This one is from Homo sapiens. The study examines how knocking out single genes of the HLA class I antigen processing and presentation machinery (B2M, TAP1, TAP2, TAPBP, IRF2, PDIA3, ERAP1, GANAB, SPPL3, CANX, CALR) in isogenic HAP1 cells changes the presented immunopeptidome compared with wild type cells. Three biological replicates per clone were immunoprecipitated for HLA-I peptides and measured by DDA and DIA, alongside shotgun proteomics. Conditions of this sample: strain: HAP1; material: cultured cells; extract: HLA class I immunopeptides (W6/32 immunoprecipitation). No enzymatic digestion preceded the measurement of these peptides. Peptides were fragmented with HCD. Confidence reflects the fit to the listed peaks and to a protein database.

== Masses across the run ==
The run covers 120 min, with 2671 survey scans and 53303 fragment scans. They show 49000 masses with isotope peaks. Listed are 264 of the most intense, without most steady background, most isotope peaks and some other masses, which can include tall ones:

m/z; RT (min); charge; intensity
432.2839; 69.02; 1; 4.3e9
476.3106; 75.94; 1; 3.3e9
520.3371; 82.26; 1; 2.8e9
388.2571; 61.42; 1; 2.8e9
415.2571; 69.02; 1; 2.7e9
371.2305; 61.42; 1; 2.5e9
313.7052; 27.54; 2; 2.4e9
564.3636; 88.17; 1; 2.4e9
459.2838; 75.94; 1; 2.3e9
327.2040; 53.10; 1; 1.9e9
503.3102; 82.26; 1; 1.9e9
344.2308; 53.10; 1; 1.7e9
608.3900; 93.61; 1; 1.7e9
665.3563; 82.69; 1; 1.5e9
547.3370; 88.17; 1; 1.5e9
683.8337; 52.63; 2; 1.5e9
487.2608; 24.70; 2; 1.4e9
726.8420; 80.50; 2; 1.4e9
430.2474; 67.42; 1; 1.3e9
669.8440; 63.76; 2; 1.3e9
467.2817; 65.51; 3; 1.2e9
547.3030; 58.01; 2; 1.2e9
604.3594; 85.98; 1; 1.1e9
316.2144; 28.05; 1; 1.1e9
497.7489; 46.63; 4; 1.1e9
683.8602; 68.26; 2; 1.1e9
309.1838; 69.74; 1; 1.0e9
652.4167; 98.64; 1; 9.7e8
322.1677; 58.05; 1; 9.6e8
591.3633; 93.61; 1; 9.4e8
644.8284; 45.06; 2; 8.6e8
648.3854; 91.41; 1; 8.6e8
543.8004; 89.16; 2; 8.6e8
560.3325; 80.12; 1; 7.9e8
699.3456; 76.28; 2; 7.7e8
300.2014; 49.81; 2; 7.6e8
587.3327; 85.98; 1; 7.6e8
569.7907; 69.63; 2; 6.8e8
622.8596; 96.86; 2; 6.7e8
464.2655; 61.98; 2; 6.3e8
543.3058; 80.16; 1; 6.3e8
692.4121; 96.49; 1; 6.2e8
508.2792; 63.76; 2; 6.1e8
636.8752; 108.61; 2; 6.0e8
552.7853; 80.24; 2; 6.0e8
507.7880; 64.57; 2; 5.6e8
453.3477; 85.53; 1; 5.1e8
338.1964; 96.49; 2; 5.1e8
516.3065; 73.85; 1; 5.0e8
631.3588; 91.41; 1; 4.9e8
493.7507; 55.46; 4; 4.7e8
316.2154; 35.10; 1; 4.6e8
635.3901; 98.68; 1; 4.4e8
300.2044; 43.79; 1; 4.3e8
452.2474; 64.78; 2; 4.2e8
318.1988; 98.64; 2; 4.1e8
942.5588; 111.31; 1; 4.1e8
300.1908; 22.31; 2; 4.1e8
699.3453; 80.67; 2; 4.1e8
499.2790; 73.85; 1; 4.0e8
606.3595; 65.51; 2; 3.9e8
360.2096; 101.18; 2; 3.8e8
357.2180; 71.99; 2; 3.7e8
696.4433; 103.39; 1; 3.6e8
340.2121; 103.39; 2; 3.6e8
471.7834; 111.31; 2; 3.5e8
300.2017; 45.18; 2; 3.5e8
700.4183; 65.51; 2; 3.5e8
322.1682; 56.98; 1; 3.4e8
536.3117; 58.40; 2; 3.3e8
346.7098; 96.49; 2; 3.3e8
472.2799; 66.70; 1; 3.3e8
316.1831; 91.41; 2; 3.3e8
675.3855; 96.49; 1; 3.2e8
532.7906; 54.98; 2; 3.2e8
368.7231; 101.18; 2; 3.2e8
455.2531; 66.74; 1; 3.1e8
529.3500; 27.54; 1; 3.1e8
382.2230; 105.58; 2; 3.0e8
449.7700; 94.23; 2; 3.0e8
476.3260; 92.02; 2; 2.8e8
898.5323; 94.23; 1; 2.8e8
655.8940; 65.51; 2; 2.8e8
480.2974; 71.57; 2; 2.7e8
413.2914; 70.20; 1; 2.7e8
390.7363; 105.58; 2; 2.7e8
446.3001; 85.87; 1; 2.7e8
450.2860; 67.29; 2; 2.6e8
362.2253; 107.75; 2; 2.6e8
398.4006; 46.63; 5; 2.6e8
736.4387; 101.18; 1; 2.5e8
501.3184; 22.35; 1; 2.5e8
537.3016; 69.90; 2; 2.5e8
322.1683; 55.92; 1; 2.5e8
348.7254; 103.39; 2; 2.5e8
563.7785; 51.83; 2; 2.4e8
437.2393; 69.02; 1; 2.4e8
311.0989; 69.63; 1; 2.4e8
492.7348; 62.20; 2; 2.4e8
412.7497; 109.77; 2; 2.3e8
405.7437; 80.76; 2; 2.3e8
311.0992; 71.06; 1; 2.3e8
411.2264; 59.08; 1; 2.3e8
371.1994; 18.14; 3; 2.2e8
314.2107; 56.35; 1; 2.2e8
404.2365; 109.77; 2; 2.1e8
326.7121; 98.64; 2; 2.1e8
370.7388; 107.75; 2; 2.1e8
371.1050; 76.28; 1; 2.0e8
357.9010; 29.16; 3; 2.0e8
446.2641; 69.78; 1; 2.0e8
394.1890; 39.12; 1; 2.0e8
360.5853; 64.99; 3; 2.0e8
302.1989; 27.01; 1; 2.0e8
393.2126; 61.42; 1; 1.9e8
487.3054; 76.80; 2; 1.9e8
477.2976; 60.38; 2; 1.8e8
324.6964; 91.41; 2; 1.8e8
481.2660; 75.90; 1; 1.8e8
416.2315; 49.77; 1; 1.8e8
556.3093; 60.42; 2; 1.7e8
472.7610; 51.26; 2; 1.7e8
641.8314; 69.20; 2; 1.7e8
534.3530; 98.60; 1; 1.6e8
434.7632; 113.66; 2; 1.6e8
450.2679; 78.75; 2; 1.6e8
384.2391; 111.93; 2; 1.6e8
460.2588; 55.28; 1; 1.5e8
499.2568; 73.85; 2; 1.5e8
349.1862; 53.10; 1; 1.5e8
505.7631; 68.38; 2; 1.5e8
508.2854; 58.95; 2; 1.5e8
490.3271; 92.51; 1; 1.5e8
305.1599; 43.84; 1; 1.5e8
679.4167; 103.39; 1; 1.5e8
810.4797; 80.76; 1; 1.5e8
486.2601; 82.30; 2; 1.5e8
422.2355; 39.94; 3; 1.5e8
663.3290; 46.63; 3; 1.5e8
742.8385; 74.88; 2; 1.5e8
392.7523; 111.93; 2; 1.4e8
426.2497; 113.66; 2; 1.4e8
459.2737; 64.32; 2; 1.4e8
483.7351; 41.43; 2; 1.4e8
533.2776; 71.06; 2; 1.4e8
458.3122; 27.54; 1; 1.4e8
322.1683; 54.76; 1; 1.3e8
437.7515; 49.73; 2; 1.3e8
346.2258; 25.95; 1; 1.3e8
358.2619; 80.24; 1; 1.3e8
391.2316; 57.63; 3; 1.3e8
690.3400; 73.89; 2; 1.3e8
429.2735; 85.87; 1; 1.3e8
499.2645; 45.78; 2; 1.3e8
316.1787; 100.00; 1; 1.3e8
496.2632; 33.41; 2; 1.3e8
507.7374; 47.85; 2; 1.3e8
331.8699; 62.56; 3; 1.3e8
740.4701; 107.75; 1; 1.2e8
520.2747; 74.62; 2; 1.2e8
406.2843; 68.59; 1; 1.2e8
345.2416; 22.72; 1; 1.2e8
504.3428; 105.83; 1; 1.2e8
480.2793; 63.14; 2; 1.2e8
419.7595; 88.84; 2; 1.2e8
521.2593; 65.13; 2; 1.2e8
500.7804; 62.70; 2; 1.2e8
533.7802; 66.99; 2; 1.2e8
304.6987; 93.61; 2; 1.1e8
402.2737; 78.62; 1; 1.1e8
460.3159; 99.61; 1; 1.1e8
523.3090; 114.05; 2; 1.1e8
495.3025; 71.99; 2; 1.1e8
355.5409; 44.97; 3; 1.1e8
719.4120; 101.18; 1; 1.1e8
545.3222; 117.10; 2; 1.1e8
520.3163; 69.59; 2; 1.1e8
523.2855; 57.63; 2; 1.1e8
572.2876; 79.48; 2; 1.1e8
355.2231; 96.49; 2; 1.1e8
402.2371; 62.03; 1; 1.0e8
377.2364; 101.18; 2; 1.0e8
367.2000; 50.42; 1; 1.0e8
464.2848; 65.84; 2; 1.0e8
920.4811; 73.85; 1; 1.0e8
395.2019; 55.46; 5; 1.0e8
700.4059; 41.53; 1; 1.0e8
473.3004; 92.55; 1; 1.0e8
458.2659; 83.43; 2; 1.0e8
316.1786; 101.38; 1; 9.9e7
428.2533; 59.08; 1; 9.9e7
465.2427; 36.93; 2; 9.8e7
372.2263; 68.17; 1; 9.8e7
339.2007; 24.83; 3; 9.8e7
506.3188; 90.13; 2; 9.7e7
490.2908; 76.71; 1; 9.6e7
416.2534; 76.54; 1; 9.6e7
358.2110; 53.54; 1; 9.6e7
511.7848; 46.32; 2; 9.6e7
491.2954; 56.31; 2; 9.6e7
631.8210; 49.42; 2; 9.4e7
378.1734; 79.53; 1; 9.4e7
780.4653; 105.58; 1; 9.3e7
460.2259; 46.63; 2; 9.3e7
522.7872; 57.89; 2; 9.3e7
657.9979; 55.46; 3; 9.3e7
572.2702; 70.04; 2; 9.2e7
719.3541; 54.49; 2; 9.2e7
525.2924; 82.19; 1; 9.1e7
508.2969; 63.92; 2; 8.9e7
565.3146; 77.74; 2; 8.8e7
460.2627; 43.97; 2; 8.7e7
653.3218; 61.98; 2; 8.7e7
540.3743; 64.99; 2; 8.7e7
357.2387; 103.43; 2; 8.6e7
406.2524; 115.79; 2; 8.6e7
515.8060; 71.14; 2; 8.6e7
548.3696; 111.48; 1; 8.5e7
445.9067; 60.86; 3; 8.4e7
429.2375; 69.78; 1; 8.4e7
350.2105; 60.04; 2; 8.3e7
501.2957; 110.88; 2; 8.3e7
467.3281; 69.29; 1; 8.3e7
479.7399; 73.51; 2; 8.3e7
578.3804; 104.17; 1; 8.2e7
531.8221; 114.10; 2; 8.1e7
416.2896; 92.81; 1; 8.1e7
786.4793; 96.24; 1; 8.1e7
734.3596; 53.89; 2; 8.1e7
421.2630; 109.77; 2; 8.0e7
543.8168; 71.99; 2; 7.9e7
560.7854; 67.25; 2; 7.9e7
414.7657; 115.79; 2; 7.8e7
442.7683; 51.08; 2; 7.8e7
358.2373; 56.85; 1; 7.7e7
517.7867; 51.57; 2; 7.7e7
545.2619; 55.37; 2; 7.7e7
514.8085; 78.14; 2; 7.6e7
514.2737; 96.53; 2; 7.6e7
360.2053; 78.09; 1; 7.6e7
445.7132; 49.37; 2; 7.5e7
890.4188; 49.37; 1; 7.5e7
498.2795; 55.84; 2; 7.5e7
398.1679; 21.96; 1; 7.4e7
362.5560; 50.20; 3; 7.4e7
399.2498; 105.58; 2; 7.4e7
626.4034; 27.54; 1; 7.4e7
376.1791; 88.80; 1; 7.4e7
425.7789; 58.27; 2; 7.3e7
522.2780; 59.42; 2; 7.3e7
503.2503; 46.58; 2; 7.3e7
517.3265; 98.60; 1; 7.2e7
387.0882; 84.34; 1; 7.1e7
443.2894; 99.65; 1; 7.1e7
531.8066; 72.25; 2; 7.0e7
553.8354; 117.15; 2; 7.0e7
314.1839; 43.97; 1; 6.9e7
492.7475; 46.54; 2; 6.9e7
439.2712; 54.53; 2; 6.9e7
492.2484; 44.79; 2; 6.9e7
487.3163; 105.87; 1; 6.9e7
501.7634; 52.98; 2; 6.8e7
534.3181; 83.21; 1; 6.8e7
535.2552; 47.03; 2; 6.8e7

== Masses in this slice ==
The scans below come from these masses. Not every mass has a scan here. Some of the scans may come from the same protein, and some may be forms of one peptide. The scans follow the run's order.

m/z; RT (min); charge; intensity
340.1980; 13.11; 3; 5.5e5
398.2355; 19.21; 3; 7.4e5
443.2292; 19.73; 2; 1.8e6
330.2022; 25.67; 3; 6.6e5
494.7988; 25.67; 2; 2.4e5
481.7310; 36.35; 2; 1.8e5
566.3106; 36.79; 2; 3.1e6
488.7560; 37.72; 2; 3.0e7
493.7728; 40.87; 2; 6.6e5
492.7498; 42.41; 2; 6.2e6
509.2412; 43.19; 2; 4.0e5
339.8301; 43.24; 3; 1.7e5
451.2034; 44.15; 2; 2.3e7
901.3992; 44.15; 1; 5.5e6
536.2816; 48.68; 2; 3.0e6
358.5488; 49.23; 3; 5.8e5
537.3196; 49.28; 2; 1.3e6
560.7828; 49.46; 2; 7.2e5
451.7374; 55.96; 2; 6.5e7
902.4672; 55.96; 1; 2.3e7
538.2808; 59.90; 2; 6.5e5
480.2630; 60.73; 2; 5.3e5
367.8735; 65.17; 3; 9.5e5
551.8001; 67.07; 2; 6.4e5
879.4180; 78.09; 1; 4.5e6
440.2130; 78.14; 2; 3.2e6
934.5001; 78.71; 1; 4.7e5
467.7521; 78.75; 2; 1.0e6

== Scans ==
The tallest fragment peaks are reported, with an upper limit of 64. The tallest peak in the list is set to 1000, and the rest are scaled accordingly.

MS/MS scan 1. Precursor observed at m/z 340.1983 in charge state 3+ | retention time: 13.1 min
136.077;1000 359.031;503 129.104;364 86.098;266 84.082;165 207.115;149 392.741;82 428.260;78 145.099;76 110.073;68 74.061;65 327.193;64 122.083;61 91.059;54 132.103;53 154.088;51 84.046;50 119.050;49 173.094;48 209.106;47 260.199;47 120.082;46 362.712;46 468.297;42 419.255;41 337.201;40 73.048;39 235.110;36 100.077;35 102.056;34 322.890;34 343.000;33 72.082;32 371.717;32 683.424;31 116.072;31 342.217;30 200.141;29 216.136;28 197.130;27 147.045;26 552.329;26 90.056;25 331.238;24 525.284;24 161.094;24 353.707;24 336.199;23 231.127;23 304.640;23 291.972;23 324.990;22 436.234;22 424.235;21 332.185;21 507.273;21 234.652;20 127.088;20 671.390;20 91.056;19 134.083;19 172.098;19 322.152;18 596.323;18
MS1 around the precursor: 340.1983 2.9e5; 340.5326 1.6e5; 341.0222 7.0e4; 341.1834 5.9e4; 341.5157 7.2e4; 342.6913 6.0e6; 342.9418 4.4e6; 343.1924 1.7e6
Peak annotations:
m/z 132.10: y1 +I
m/z 260.20: y2 +K
m/z 331.24: y3 +A
m/z 468.30: y4 +H
m/z 234.65: y4(2+)
m/z 683.42: y6 +SK
m/z 342.22: y6(2+)
m/z 392.74: y7(2+) +T
m/z 428.26: y8(2+) +A
m/z 235.11: b2 +YA
m/z 419.26: y8-18(2+)
m/z 207.12: a2
m/z 145.10: int AT-28
m/z 173.09: int AT
m/z 200.14: int AK
m/z 209.11: int HA
m/z 216.14: int SK
m/z 337.20: int KHA
m/z 424.24: int SKHA
m/z 74.06: imm(T)
m/z 84.08: imm(K-17)
m/z 86.10: imm(L/I)
m/z 110.07: imm(H)
m/z 136.08: imm(Y)
Likeliest peptide: YATSKHAKI (confidence 99%)
Protein: G2/mitotic-specific cyclin-B1 (CCNB1, P14635)

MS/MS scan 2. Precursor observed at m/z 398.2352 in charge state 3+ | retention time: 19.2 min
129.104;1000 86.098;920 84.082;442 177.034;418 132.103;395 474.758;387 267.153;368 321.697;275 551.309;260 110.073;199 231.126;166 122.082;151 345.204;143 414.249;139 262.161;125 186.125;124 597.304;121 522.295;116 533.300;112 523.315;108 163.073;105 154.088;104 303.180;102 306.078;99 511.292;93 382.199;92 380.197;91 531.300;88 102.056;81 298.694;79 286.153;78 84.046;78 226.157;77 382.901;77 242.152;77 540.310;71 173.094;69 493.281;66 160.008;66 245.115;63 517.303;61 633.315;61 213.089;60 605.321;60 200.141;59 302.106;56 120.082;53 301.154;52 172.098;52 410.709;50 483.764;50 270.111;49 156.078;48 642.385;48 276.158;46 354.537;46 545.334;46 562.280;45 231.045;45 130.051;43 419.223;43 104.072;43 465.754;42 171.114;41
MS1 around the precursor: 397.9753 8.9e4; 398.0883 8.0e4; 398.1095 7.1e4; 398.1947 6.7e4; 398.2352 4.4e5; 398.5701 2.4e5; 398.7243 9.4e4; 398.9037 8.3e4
Peak annotations:
m/z 132.10: y1 +L
m/z 545.33: y5
m/z 642.39: y6 +P
m/z 321.70: y6(2+)
m/z 303.18: y8(3+) +KH
m/z 286.15: b2 +RE
m/z 414.25: b3 +K
m/z 551.31: b4 +H
m/z 276.16: b4(2+)
m/z 382.20: b6(2+) +PD
m/z 410.71: b7(2+) +G
m/z 474.76: b8(2+) +K
m/z 531.30: b9(2+) +I
m/z 533.30: b4-18
m/z 267.15: b4-18(2+)
m/z 465.75: b8-18(2+)
m/z 522.30: b9-18(2+)
m/z 523.32: a4
m/z 186.13: int GK
m/z 213.09: int PD
m/z 270.11: int PDG
m/z 301.15: int DGK
m/z 511.29: int PDGKI
m/z 84.05: imm(E-18)
m/z 84.08: imm(K-17)
m/z 86.10: imm(L/I)
m/z 102.06: imm(E)
m/z 110.07: imm(H)
Likeliest peptide: REKHPDGKIL (confidence 99%)
Protein: ATP-citrate synthase (ACLY, P53396)

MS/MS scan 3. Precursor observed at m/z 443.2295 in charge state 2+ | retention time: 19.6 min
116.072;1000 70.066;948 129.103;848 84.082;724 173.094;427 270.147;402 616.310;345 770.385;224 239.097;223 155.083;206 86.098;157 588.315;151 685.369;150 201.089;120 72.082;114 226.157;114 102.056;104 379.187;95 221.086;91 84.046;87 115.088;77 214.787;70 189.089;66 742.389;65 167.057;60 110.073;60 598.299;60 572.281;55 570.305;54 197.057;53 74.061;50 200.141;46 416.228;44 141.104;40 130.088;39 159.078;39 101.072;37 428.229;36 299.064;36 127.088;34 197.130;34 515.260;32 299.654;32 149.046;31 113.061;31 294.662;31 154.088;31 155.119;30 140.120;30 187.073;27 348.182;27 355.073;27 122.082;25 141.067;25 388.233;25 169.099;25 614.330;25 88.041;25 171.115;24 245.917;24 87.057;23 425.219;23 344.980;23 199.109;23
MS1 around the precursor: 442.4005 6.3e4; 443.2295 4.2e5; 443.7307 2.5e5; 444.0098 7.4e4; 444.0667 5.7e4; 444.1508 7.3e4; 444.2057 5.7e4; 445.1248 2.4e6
Peak annotations:
m/z 116.07: y1 +P
m/z 173.09: y2 +G
m/z 270.15: y3 +P
m/z 614.33: y6 +RST
m/z 685.37: y7 +A
m/z 201.09: b2 +AE
m/z 428.23: b4 +AR
m/z 515.26: b5 +S
m/z 616.31: b6 +T
m/z 770.39: b8 +PG
m/z 155.08: y2-18
m/z 598.30: b6-18
m/z 299.65: b6-18(2+)
m/z 348.18: b7-18(2+)
m/z 588.32: a6
m/z 742.39: a8
m/z 171.12: int TP-28
m/z 189.09: int ST
m/z 199.11: int TP
m/z 416.23: int ARST
m/z 70.07: imm(P)
m/z 74.06: imm(T)
m/z 84.05: imm(E-18)
m/z 102.06: imm(E)
Likeliest peptide: AEARSTPGP (confidence 99%)
Protein: SCAN domain-containing protein 1 (SCAND1, P57086)

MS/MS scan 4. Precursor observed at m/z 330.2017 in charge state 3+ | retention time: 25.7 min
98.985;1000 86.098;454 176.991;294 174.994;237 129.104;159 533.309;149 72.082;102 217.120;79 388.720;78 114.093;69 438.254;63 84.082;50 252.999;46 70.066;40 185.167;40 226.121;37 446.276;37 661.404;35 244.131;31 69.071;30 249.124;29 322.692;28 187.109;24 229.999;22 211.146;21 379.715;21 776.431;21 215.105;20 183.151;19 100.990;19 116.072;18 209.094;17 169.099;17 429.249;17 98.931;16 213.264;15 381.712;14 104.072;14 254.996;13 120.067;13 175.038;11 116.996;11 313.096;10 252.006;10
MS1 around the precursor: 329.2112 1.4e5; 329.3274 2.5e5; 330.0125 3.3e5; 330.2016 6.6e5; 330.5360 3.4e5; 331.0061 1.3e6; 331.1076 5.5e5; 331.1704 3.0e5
Peak annotations:
m/z 446.28: y4
m/z 533.31: y5 +S
m/z 661.40: y6 +K
m/z 776.43: y7 +D
m/z 388.72: y7(2+)
m/z 438.25: y8(2+) +V
m/z 429.25: b8(2+)
m/z 114.09: y1-18
m/z 322.69: y6-17(2+)
m/z 379.72: y7-18(2+)
m/z 185.17: a2
m/z 72.08: imm(V)
m/z 84.08: imm(K-17)
m/z 86.10: imm(L/I)
Likeliest peptide: IVDKSGRTL (confidence 99%)
Protein: Methionine synthase (MTR, Q99707)

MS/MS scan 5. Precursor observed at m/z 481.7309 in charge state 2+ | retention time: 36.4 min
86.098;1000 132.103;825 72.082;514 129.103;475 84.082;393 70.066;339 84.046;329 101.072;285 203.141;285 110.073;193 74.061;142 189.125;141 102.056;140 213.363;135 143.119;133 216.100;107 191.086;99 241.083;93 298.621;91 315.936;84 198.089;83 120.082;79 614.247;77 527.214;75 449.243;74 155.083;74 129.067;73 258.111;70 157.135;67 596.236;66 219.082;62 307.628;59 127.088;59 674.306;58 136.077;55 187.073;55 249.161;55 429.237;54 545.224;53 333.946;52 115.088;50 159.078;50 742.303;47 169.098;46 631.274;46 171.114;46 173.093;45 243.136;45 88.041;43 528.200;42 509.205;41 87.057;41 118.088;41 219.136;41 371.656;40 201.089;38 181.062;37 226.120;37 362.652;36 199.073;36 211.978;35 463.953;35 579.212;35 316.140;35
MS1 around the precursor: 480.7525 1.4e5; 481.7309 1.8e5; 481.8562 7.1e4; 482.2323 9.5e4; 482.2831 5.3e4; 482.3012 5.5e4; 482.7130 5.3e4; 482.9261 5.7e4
Peak annotations:
m/z 132.10: y1 +L
m/z 203.14: y2 +A
m/z 258.11: b2 +QE
m/z 545.22: b5 +EGT
m/z 241.08: b2-17
m/z 527.21: b5-18
m/z 528.20: b5-17
m/z 614.25: b6-18
m/z 742.30: b7-18
m/z 101.07: a1
m/z 74.06: imm(T)
m/z 84.05: imm(E-18)
m/z 86.10: imm(L/I)
m/z 102.06: imm(E)
Likeliest peptide: QEEGTSQAL (confidence 99%)
Protein: Centrosomal protein of 85 kDa (CEP85, Q6P2H3)

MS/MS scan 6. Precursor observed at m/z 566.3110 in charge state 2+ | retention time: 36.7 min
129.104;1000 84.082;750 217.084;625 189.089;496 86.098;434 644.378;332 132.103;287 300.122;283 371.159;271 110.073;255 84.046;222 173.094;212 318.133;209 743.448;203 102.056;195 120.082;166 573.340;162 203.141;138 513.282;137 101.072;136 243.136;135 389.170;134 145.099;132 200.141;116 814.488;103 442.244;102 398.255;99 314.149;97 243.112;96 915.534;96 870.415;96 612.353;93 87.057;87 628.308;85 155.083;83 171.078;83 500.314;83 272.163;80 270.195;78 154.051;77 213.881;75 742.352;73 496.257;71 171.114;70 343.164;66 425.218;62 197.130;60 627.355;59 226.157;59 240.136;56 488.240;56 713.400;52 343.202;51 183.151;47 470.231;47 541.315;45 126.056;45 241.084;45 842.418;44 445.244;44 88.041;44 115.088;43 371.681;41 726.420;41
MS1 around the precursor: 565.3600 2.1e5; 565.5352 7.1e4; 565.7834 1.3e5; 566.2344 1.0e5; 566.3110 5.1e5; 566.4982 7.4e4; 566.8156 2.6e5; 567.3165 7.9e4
Peak annotations:
m/z 132.10: y1 +L
m/z 203.14: y2 +A
m/z 445.24: y4 +NQ
m/z 573.34: y5 +K
m/z 644.38: y6 +A
m/z 743.45: y7 +V
m/z 814.49: y8 +A
m/z 915.53: y9 +T
m/z 217.08: b2 +SE
m/z 318.13: b3 +T
m/z 389.17: b4 +A
m/z 488.24: b5 +V
m/z 627.36: y6-17
m/z 726.42: y7-17
m/z 300.12: b3-18
m/z 371.16: b4-18
m/z 470.23: b5-18
m/z 189.09: a2
m/z 145.10: int TA-28
m/z 155.08: int TA-18
m/z 171.11: int AV
m/z 173.09: int TA
m/z 200.14: int AK
m/z 243.11: int NQ
m/z 272.16: int TAV
m/z 314.15: int NQA
m/z 343.20: int TAVA
m/z 442.24: int AKNQ
m/z 84.05: imm(E-18)
m/z 84.08: imm(K-17)
m/z 86.10: imm(L/I)
m/z 87.06: imm(N)
m/z 101.07: imm(Q)
m/z 102.06: imm(E)
Likeliest peptide: SETAVAKNQAL (confidence 99%)
Protein: ATP-citrate synthase (ACLY, P53396)

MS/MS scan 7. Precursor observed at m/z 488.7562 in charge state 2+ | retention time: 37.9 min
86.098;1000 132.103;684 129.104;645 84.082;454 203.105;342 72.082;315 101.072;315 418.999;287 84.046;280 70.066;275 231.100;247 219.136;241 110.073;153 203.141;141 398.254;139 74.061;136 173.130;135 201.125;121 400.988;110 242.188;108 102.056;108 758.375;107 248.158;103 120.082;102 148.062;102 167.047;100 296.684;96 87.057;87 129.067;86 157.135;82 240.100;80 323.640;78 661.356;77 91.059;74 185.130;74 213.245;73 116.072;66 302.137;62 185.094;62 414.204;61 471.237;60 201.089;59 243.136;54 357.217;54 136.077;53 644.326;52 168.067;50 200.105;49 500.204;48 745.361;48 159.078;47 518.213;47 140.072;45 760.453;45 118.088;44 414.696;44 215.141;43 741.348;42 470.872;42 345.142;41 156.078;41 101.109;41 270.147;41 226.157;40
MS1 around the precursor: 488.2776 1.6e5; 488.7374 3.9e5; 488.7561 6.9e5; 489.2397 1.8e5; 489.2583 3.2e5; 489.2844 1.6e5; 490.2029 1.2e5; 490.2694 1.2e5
Peak annotations:
m/z 132.10: y1 +L
m/z 219.14: y2 +S
m/z 242.19: b2 +KL
m/z 357.22: b3 +D
m/z 644.33: b6 +ETG
m/z 758.38: b7 +N
m/z 201.13: y2-18
m/z 741.35: b7-17
m/z 414.20: b8-18(2+)
m/z 414.70: b8-17(2+)
m/z 101.11: a1
m/z 74.06: imm(T)
m/z 84.05: imm(E-18)
m/z 84.08: imm(K-17)
m/z 86.10: imm(L/I)
m/z 87.06: imm(N)
m/z 102.06: imm(E)
Likeliest peptide: KLDETGNSL (confidence 99%)
Protein: DNA topoisomerase 2-alpha (TOP2A, P11388)

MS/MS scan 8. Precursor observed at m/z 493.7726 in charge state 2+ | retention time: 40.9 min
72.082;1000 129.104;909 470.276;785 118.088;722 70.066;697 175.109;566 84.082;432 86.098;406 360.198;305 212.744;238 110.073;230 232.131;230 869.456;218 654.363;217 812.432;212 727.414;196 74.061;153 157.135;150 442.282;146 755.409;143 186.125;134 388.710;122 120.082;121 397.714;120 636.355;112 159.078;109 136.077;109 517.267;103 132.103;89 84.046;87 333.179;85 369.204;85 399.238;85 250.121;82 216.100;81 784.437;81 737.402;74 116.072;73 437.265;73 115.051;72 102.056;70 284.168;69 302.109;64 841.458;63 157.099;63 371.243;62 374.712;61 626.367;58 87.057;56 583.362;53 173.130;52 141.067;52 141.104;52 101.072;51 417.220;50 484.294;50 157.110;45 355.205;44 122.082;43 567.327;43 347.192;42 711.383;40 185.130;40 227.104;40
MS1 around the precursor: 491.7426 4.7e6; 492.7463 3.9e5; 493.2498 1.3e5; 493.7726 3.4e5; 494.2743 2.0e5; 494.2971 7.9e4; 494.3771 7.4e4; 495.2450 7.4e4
Peak annotations:
m/z 118.09: y1 +V
m/z 232.13: y2 +N
m/z 333.18: y3 +T
m/z 517.27: y5 +PS
m/z 470.28: b4
m/z 567.33: b5 +P
m/z 284.17: b5(2+)
m/z 654.36: b6 +S
m/z 755.41: b7 +T
m/z 869.46: b8 +N
m/z 636.36: b6-18
m/z 737.40: b7-18
m/z 369.20: b7-18(2+)
m/z 442.28: a4
m/z 626.37: a6
m/z 727.41: a7
m/z 841.46: a8
m/z 216.10: int TN
m/z 70.07: imm(P)
m/z 72.08: imm(V)
m/z 74.06: imm(T)
m/z 84.08: imm(K-17)
m/z 86.10: imm(L/I)
m/z 87.06: imm(N)
Likeliest peptide: KNNLPSTNV (confidence 99%)
Protein: Unconventional myosin-Ia (MYO1A, Q9UBC5)

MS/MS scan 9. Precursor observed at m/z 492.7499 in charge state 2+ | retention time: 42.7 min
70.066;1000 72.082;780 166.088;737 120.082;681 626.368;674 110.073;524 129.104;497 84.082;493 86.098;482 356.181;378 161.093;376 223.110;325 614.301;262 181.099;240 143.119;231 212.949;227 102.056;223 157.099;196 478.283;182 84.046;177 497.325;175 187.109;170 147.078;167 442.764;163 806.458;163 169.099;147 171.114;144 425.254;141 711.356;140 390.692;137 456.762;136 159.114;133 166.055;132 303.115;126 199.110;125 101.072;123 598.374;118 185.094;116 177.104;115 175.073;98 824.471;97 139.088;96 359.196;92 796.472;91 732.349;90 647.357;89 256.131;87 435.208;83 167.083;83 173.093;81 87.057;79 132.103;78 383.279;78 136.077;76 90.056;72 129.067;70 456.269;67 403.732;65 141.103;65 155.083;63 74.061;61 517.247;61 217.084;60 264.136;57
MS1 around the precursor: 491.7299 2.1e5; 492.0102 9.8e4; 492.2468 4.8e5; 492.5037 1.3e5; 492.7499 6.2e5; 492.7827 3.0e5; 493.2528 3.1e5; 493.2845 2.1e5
Peak annotations:
m/z 166.06: y1 +M(+15.99)
m/z 303.12: y2 +H
m/z 517.25: y4 +TL
m/z 614.30: y5 +P
m/z 711.36: y6 +P
m/z 356.18: y6(2+)
m/z 187.11: b2 +VS
m/z 102.06: y1-64
m/z 647.36: y6-64
m/z 390.69: y7-18(2+)
m/z 169.10: b2-18
m/z 256.13: b3-18
m/z 159.11: a2
m/z 70.07: imm(P)
m/z 72.08: imm(V)
m/z 74.06: imm(T)
m/z 86.10: imm(L/I)
m/z 110.07: imm(H)
Likeliest peptide: VSSPPTLHM(+15.99) (confidence 99%)
Protein: MAX gene-associated protein (MGA, Q8IWI9)

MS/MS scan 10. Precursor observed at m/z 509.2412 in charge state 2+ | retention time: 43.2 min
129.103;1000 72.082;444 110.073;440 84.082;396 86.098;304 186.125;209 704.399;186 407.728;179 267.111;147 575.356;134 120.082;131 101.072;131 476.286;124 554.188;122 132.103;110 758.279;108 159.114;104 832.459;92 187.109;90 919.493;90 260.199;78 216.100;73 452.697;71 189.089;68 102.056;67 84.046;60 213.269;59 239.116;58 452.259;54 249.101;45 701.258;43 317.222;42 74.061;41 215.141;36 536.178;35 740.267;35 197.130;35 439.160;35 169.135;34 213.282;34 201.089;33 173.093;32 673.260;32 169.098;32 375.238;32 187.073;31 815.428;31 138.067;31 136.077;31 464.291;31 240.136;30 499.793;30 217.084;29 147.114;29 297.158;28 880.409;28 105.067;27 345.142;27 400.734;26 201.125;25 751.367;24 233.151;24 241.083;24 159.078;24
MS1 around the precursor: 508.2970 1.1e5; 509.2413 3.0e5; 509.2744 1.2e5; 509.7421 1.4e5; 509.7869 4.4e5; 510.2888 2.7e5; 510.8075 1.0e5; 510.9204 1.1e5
Peak annotations:
m/z 132.10: y1 +L
m/z 260.20: y2 +K
m/z 317.22: y3 +G
m/z 464.29: y4 +F
m/z 751.37: y7 +GDD
m/z 880.41: y8 +E
m/z 267.11: b2 +HE
m/z 439.16: b4 +GD
m/z 554.19: b5 +D
m/z 701.26: b6 +F
m/z 758.28: b7 +G
m/z 249.10: b2-18
m/z 536.18: b5-18
m/z 740.27: b7-18
m/z 239.12: a2
m/z 673.26: a6
m/z 84.05: imm(E-18)
m/z 84.08: imm(K-17)
m/z 86.10: imm(L/I)
m/z 102.06: imm(E)
m/z 110.07: imm(H)
m/z 120.08: imm(F)
Likeliest peptide: HEGDDFGKL (confidence 99%)
Protein: Rap guanine nucleotide exchange factor 4 (RAPGEF4, Q8WZA2)
Another precursor seems to contribute: VSQEVTRSL [z=2] - b2 187.11, y3 375.24, y4 476.29, y5 575.36, y6 704.40, y7 832.46, y8 919.49

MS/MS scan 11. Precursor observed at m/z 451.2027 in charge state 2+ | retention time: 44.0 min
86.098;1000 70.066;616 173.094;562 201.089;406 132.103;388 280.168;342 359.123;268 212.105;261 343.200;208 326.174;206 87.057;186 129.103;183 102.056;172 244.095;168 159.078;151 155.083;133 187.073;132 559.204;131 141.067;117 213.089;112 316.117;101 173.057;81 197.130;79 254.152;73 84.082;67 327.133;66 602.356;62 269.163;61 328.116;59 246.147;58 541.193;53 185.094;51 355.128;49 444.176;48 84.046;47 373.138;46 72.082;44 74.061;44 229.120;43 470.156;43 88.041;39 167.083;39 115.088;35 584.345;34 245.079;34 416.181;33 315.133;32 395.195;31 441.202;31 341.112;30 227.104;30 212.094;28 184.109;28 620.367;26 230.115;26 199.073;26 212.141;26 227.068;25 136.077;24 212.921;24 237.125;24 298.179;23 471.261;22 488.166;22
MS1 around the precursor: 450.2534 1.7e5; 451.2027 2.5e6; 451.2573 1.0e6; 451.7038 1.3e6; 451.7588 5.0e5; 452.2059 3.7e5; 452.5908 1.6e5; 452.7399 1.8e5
Peak annotations:
m/z 132.10: y1 +L
m/z 246.15: y2 +N
m/z 343.20: y3 +P
m/z 201.09: b2 +AE
m/z 316.12: b3 +D
m/z 373.14: b4 +G
m/z 444.18: b5 +A
m/z 559.20: b6 +D
m/z 229.12: y2-17
m/z 326.17: y3-17
m/z 441.20: y4-17
m/z 355.13: b4-18
m/z 541.19: b6-18
m/z 173.09: a2
m/z 416.18: a5
m/z 159.08: int AD-28
m/z 173.06: int DG
m/z 184.11: int PN-28
m/z 185.09: int DP-28
m/z 187.07: int AD
m/z 212.11: int PN
m/z 213.09: int DP
m/z 227.07: int ED-18
m/z 244.10: int DGA
m/z 245.08: int ED
m/z 327.13: int DPN
m/z 359.12: int DGAD
m/z 70.07: imm(P)
m/z 84.05: imm(E-18)
m/z 86.10: imm(L/I)
m/z 87.06: imm(N)
m/z 88.04: imm(D)
m/z 102.06: imm(E)
Likeliest peptide: AEDGADPNL (confidence 99%)
Protein: G2/mitotic-specific cyclin-B1 (CCNB1, P14635)

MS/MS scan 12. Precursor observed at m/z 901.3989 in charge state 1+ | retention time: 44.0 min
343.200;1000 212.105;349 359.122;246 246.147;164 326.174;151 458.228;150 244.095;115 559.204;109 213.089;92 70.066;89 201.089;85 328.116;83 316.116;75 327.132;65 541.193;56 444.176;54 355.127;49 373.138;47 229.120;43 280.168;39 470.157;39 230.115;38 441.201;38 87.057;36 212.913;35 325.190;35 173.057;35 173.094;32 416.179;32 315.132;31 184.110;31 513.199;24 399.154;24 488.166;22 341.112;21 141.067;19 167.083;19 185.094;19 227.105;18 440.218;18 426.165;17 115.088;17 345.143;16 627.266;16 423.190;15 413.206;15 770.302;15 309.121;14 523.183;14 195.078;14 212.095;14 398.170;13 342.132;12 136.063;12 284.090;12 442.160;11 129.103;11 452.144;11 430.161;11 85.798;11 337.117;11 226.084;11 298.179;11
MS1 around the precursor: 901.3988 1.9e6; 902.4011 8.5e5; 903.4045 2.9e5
Same neutral mass as scan 11, in a different charge state and at about the same time. Recurring here: scan 11's b2, b3, b4, b5, b6, y2 and y3.
Peak annotations:
m/z 246.15: y2 +NL
m/z 343.20: y3 +P
m/z 458.23: y4 +D
m/z 201.09: b2 +AE
m/z 316.12: b3 +D
m/z 373.14: b4 +G
m/z 444.18: b5 +A
m/z 559.20: b6 +D
m/z 770.30: b8 +PN
m/z 325.19: y3-18
m/z 440.22: y4-18
m/z 441.20: y4-17
m/z 355.13: b4-18
m/z 426.17: b5-18
m/z 541.19: b6-18
m/z 173.09: a2
m/z 345.14: a4
m/z 416.18: a5
m/z 173.06: int DG
m/z 184.11: int PN-28
m/z 185.09: int DP-28
m/z 212.11: int PN
m/z 213.09: int DP
m/z 244.10: int DGA
m/z 327.13: int DPN
m/z 359.12: int DGAD
m/z 398.17: int ADPN
m/z 70.07: imm(P)
m/z 87.06: imm(N)
Likeliest peptide: AEDGADPNL (confidence 99%)
Protein: G2/mitotic-specific cyclin-B1 (CCNB1, P14635)

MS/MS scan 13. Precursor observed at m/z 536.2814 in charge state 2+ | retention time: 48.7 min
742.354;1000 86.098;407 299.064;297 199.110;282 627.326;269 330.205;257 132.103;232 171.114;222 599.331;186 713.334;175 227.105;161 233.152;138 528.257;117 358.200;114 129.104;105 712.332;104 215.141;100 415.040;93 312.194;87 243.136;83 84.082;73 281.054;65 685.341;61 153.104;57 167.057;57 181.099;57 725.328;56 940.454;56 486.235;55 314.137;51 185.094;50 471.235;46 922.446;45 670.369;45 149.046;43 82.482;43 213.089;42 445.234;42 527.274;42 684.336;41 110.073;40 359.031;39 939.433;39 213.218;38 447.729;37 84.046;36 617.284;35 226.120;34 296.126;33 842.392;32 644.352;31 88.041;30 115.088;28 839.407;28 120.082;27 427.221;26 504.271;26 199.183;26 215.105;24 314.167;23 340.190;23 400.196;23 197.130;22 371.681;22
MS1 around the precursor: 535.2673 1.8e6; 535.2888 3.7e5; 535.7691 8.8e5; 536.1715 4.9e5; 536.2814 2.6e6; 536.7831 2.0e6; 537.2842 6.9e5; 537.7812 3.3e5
Peak annotations:
m/z 132.10: y1 +L
m/z 233.15: y2 +T
m/z 330.21: y3 +P
m/z 445.23: y4 +D
m/z 400.20: b3 +REN
m/z 471.24: b4 +A
m/z 528.26: b5 +G
m/z 627.33: b6 +V
m/z 314.17: b6(2+)
m/z 742.35: b7 +D
m/z 371.68: b7(2+)
m/z 839.41: b8 +P
m/z 940.45: b9 +T
m/z 215.14: y2-18
m/z 312.19: y3-18
m/z 427.22: y4-18
m/z 725.33: b7-17
m/z 922.45: b9-18
m/z 599.33: a6
m/z 527.27: parent-18(2+)
m/z 171.11: int PT-28
m/z 181.10: int PT-18
m/z 185.09: int DP-28
m/z 199.11: int PT
m/z 213.09: int DP
m/z 215.11: int VD
m/z 296.13: int DPT-18
m/z 314.14: int DPT
m/z 84.05: imm(E-18)
m/z 86.10: imm(L/I)
m/z 88.04: imm(D)
Likeliest peptide: RENAGVDPTL (confidence 99%)
Protein: G-patch domain and KOW motifs-containing protein (GPKOW, Q92917)

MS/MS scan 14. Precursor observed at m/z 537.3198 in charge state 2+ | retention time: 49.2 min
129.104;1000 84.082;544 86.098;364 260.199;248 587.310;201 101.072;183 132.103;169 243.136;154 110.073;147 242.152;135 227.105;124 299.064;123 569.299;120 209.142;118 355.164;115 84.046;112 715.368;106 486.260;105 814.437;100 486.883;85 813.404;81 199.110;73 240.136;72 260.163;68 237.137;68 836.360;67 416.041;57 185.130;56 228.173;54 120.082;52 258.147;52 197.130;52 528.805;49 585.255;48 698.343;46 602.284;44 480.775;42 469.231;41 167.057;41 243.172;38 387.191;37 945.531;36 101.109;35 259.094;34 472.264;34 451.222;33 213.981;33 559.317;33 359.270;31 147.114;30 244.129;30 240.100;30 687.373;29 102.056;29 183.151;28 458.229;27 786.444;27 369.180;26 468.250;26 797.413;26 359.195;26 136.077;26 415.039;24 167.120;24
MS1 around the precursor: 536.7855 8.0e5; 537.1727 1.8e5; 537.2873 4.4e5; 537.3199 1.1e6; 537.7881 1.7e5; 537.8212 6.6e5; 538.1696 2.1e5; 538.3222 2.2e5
Peak annotations:
m/z 132.10: y1 +L
m/z 260.20: y2 +K
m/z 359.27: y3 +V
m/z 945.53: y8
m/z 258.15: b2 +KE
m/z 387.19: b3 +E
m/z 602.28: b5 +TN
m/z 715.37: b6 +I
m/z 814.44: b7 +V
m/z 243.17: y2-17
m/z 240.14: b2-18
m/z 369.18: b3-18
m/z 585.26: b5-17
m/z 698.34: b6-17
m/z 797.41: b7-17
m/z 101.11: a1
m/z 359.20: a3
m/z 687.37: a6
m/z 786.44: a7
m/z 528.81: parent-17(2+)
m/z 458.23: int ETNI
m/z 84.05: imm(E-18)
m/z 84.08: imm(K-17)
m/z 86.10: imm(L/I)
m/z 102.06: imm(E)
Likeliest peptide: KEETNIVKL (confidence 99%)
Protein: A-kinase anchor protein 9 (AKAP9, Q99996)

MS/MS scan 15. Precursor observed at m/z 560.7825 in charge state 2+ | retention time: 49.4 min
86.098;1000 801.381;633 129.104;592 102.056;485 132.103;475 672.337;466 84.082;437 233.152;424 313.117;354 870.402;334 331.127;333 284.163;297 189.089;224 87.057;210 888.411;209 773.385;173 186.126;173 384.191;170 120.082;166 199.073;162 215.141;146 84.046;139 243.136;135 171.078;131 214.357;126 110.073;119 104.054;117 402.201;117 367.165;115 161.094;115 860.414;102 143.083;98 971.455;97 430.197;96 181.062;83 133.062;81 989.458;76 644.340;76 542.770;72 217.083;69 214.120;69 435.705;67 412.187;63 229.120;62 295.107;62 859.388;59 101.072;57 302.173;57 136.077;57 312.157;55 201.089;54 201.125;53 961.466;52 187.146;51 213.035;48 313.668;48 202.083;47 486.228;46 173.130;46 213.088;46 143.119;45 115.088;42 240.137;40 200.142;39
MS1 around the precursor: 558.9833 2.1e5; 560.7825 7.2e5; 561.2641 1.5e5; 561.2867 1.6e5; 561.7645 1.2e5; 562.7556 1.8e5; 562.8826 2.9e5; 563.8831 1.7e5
Peak annotations:
m/z 132.10: y1 +L
m/z 233.15: y2 +T
m/z 672.34: b6
m/z 801.38: b7 +E
m/z 888.41: b8 +S
m/z 989.46: b9 +T
m/z 215.14: y2-18
m/z 302.17: y3-18
m/z 870.40: b8-18
m/z 435.71: b8-18(2+)
m/z 971.46: b9-18
m/z 486.23: b9-18(2+)
m/z 644.34: a6
m/z 773.39: a7
m/z 860.41: a8
m/z 961.47: a9
m/z 84.05: imm(E-18)
m/z 86.10: imm(L/I)
m/z 102.06: imm(E)
Likeliest peptide: RESGELESTL (confidence 99%)
Protein: Eukaryotic translation initiation factor 2-alpha kinase 1 (EIF2AK1, Q9BQI3)

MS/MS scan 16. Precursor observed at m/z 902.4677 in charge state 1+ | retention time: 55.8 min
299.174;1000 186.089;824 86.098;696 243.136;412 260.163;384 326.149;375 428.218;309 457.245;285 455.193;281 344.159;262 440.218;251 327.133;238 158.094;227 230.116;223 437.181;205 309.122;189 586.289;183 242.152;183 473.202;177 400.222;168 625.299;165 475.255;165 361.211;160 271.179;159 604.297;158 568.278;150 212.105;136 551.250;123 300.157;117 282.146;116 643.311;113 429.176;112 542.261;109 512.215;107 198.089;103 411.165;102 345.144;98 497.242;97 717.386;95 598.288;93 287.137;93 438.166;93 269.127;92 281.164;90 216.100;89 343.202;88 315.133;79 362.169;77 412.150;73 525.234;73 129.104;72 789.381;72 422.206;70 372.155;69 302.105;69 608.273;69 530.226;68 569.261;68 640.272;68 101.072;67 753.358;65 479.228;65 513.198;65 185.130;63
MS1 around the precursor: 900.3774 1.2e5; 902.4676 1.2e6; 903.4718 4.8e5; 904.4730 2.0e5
Peak annotations:
m/z 260.16: y2 +QL
m/z 361.21: y3 +T
m/z 475.26: y5 +GG
m/z 604.30: y6 +E
m/z 717.39: y7 +I
m/z 186.09: b2 +NA
m/z 299.17: b3 +I
m/z 428.22: b4 +E
m/z 542.26: b6 +GG
m/z 643.31: b7 +T
m/z 242.15: y2-18
m/z 343.20: y3-18
m/z 400.22: y4-18
m/z 457.25: y5-18
m/z 586.29: y6-18
m/z 525.23: b6-17
m/z 625.30: b7-18
m/z 753.36: b8-18
m/z 158.09: a2
m/z 271.18: a3
m/z 185.13: int AI
m/z 198.09: int GGT-18
m/z 212.11: int TQ-18
m/z 216.10: int GGT
m/z 230.12: int TQ
m/z 243.14: int IE
m/z 269.13: int GTQ-18
m/z 282.15: int IEG-18
m/z 287.14: int GTQ
m/z 300.16: int IEG
m/z 344.16: int GGTQ
m/z 345.14: int EGGT
m/z 86.10: imm(L/I)
m/z 101.07: imm(Q)
Likeliest peptide: NAIEGGTQL (confidence 99%)
Protein: H/ACA ribonucleoprotein complex subunit DKC1 (DKC1, O60832)

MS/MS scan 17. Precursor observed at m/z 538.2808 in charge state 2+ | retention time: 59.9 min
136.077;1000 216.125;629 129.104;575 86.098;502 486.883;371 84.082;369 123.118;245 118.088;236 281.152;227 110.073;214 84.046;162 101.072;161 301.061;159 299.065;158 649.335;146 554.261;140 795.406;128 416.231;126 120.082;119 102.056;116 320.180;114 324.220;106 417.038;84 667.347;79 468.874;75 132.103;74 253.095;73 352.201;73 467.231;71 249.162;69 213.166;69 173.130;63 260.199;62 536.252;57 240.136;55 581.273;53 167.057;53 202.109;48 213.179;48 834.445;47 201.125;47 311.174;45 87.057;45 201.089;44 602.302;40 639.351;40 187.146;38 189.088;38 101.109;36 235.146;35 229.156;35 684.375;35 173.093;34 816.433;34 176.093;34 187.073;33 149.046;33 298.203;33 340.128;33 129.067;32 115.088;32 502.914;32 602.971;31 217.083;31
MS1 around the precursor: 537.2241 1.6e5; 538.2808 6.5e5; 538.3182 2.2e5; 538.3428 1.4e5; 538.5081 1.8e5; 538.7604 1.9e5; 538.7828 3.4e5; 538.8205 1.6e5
Peak annotations:
m/z 118.09: y1 +V
m/z 281.15: y2 +Y
m/z 352.20: b3 +TIH
m/z 467.23: b4 +D
m/z 554.26: b5 +S
m/z 667.35: b6 +I
m/z 795.41: b7 +Q
m/z 536.25: b5-18
m/z 649.34: b6-18
m/z 187.15: a2
m/z 639.35: a6
m/z 340.13: int HDS
m/z 84.05: imm(Q-17)
m/z 86.10: imm(L/I)
m/z 101.07: imm(Q)
m/z 110.07: imm(H)
m/z 136.08: imm(Y)
Likeliest peptide: TIHDSIQYV (confidence 99%)
Protein: Glypican-3 (GPC3, P51654)

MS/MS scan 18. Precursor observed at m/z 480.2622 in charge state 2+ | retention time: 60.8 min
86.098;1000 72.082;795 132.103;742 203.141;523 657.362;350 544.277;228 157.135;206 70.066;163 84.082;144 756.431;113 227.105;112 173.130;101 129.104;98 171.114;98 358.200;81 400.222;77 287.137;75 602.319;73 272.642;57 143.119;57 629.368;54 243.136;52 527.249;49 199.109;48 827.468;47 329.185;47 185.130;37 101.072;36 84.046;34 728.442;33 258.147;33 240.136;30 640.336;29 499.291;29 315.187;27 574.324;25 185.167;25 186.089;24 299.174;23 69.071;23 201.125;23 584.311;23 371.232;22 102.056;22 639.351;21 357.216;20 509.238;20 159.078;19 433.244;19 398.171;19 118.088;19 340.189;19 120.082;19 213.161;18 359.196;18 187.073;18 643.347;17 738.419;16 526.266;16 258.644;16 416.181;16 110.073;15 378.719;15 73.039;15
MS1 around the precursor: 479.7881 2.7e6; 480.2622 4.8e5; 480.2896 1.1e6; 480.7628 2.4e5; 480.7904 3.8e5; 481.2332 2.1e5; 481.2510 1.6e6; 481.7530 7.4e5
Peak annotations:
m/z 132.10: y1 +L
m/z 358.20: y3 +PE
m/z 258.15: b2 +KE
m/z 602.32: b6
m/z 243.14: y2-18
m/z 340.19: y3-18
m/z 240.14: b2-18
m/z 584.31: b6-18
m/z 574.32: a6
m/z 70.07: imm(P)
m/z 84.05: imm(E-18)
m/z 84.08: imm(K-17)
m/z 86.10: imm(L/I)
m/z 102.06: imm(E)
Likeliest peptide: KEGSSIPEL (confidence 50%)
Protein: A-kinase anchor protein 9 (AKAP9, Q99996), if the peptide is right

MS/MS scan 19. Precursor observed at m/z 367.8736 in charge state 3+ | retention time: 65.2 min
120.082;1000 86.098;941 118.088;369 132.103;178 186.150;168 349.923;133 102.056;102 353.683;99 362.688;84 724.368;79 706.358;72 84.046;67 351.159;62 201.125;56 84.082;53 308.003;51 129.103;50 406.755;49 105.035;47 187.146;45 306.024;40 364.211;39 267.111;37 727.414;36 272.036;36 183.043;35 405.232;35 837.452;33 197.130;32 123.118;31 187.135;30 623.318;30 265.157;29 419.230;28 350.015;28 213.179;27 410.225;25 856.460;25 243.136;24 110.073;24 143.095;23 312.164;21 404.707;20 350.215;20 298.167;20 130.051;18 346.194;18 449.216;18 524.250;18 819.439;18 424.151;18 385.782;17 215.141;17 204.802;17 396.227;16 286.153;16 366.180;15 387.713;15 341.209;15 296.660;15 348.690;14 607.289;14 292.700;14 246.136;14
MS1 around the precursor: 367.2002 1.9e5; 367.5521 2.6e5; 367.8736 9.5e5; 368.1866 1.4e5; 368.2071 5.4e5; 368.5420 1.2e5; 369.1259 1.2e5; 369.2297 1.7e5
Peak annotations:
m/z 118.09: y1 +V
m/z 265.16: y2 +F
m/z 524.25: b4
m/z 623.32: b5 +V
m/z 312.16: b5(2+)
m/z 724.37: b6 +T
m/z 362.69: b6(2+)
m/z 837.45: b7 +I
m/z 419.23: b7(2+)
m/z 706.36: b6-18
m/z 353.68: b6-18(2+)
m/z 819.44: b7-18
m/z 410.23: b7-18(2+)
m/z 187.15: int TI-28
m/z 197.13: int TI-18
m/z 201.13: int VT
m/z 215.14: int TI
m/z 267.11: int EH
m/z 366.18: int HEV
m/z 84.05: imm(E-18)
m/z 84.08: imm(K-17)
m/z 86.10: imm(L/I)
m/z 102.06: imm(E)
m/z 110.07: imm(H)
m/z 120.08: imm(F)
Likeliest peptide: KEHEVTIFV (confidence 99%)
Protein: ATP-citrate synthase (ACLY, P53396)

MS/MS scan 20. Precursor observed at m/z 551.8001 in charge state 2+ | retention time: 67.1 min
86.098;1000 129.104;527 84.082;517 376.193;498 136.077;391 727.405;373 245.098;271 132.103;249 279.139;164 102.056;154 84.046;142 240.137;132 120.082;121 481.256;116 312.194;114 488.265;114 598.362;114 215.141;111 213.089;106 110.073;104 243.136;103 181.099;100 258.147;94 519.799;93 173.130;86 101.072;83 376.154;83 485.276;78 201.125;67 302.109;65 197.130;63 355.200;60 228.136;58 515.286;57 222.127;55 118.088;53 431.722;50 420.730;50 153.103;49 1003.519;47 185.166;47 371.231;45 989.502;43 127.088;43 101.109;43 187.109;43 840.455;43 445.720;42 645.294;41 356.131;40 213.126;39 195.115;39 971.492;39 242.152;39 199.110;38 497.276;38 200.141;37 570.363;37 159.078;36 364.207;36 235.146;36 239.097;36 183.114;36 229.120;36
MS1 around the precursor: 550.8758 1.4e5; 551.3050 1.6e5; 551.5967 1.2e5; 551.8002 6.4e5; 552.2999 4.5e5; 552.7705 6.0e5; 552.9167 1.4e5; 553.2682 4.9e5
Peak annotations:
m/z 132.10: y1 +L
m/z 279.14: y2 +M(+15.99)
m/z 376.19: y3 +P
m/z 258.15: b2 +KE
m/z 485.28: b4 +QV
m/z 598.36: b5 +L
m/z 727.41: b6 +E
m/z 364.21: b6(2+)
m/z 971.49: b8 +PM(+15.99)
m/z 215.14: y2-64
m/z 312.19: y3-64
m/z 240.14: b2-18
m/z 355.20: b6-18(2+)
m/z 101.11: a1
m/z 570.36: a5
m/z 519.80: parent-64(2+)
m/z 84.05: imm(E-18)
m/z 84.08: imm(K-17)
m/z 86.10: imm(L/I)
m/z 101.07: imm(Q)
m/z 102.06: imm(E)
Likeliest peptide: KEQVLEPM(+15.99)L (confidence 99%)
Protein: DNA topoisomerase 2-alpha (TOP2A, P11388) (or a close relative)

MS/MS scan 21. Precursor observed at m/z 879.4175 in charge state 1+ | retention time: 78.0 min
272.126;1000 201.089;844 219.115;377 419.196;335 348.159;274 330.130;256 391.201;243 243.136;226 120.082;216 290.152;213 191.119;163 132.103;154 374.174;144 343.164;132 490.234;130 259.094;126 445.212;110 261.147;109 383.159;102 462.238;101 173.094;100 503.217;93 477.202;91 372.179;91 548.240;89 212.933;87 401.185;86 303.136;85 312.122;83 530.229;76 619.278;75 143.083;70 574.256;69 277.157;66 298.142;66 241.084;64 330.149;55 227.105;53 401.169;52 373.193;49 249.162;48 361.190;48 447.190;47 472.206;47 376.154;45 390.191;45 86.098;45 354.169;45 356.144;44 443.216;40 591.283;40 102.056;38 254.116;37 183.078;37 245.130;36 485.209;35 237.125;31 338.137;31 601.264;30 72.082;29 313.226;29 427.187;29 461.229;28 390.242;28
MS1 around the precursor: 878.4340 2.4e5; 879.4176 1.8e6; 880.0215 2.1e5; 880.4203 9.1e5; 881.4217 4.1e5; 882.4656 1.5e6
Peak annotations:
m/z 132.10: y1 +L
m/z 261.15: y2 +E
m/z 390.19: y3 +E
m/z 461.23: y4 +A
m/z 201.09: b2 +AE
m/z 272.13: b3 +A
m/z 419.20: b4 +F
m/z 490.23: b5 +A
m/z 619.28: b6 +E
m/z 243.14: y2-18
m/z 372.18: y3-18
m/z 443.22: y4-18
m/z 401.19: b4-18
m/z 601.26: b6-18
m/z 173.09: a2
m/z 391.20: a4
m/z 462.24: a5
m/z 591.28: a6
m/z 191.12: int AF-28
m/z 219.12: int AF
m/z 241.08: int EE-18
m/z 259.09: int EE
m/z 290.15: int AFA
m/z 312.12: int AEE-18
m/z 330.13: int AEE
m/z 330.15: int EAF-18
m/z 348.16: int EAF
m/z 477.20: int FAEE
m/z 86.10: imm(L/I)
m/z 102.06: imm(E)
m/z 120.08: imm(F)
Likeliest peptide: AEAFAEEL (confidence 98%)
Protein: Methionine synthase (MTR, Q99707)

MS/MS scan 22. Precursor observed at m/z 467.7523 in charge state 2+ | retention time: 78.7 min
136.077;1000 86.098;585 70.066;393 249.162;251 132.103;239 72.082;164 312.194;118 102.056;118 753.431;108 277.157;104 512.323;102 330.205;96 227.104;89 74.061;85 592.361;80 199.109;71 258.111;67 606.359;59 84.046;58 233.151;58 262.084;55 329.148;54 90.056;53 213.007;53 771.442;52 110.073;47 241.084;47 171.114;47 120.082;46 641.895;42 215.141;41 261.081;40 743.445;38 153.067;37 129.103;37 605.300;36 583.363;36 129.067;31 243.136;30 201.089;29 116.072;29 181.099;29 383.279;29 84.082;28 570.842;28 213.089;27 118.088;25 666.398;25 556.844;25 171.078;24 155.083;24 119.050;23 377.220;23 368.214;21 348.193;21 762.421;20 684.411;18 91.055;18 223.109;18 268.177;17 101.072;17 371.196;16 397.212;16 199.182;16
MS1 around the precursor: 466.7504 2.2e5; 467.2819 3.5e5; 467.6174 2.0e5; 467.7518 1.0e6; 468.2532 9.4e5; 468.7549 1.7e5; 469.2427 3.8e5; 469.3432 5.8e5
Peak annotations:
m/z 132.10: y1 +L
m/z 233.15: y2 +T
m/z 330.21: y3 +P
m/z 277.16: b2 +YL
m/z 348.19: b3 +A
m/z 605.30: b6 +GEA
m/z 215.14: y2-18
m/z 312.19: y3-18
m/z 249.16: a2
m/z 101.07: int AG-28
m/z 129.07: int AG
m/z 171.11: int PT-28
m/z 181.10: int PT-18
m/z 199.11: int PT
m/z 201.09: int EA
m/z 258.11: int AGE
m/z 329.15: int AGEA
m/z 371.20: int LAGE
m/z 70.07: imm(P)
m/z 74.06: imm(T)
m/z 84.05: imm(E-18)
m/z 86.10: imm(L/I)
m/z 102.06: imm(E)
m/z 136.08: imm(Y)
Likeliest peptide: YLAGEAPTL (confidence 99%)
Protein: Valine--tRNA ligase (VARS1, P26640)

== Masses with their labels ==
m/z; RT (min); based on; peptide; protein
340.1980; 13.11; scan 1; YATSKHAKI; CCNB1
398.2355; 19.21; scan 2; REKHPDGKIL; ACLY
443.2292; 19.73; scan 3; AEARSTPGP; SCAND1
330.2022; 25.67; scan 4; IVDKSGRTL; MTR
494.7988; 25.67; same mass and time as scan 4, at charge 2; IVDKSGRTL; MTR
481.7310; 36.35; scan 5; QEEGTSQAL; CEP85
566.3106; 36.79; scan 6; SETAVAKNQAL; ACLY
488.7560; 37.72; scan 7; KLDETGNSL; TOP2A
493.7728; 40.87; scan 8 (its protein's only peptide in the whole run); KNNLPSTNV; MYO1A (rests on one peptide)
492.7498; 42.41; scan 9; VSSPPTLHM(+15.99); MGA
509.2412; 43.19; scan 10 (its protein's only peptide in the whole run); HEGDDFGKL; RAPGEF4 (rests on one peptide)
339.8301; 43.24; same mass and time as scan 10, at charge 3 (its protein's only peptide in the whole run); HEGDDFGKL; RAPGEF4 (rests on one peptide)
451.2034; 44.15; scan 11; AEDGADPNL; CCNB1
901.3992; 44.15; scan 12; AEDGADPNL; CCNB1
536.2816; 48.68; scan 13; RENAGVDPTL; GPKOW
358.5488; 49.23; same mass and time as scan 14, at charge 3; KEETNIVKL; AKAP9
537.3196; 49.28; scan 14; KEETNIVKL; AKAP9
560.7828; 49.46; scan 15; RESGELESTL; EIF2AK1
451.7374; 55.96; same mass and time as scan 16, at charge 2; NAIEGGTQL; DKC1
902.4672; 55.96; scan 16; NAIEGGTQL; DKC1
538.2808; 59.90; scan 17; TIHDSIQYV; GPC3
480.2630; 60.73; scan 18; KEGSSIPEL (only a guess); AKAP9, if the peptide is right
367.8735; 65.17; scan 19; KEHEVTIFV; ACLY
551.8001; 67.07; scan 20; KEQVLEPM(+15.99)L; TOP2A (or a close relative)
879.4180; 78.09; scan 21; AEAFAEEL; MTR
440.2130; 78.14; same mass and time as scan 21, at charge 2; AEAFAEEL; MTR
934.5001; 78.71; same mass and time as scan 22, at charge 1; YLAGEAPTL; VARS1
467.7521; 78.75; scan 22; YLAGEAPTL; VARS1

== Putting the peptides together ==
- Scans 1, 11 and 12: 2 peptides of G2/mitotic-specific cyclin-B1 (CCNB1, P14635). These scans cover residues 158-166 and 404-412 of its 433 residues.
- Scans 2, 6 and 19: 3 peptides of ATP-citrate synthase (ACLY, P53396). These scans cover residues 329-338, 369-377 and 769-779 of its 1101 residues.
- Scans 4 and 21: 2 peptides of Methionine synthase (MTR, Q99707). These scans cover residues 228-236 and 1134-1141 of its 1265 residues.
- Scans 7 and 20: 2 peptides of DNA topoisomerase 2-alpha (TOP2A, P11388). These scans cover residues 278-286 and 936-944 of its 1531 residues. 1 of the peptides could also come from a close relative.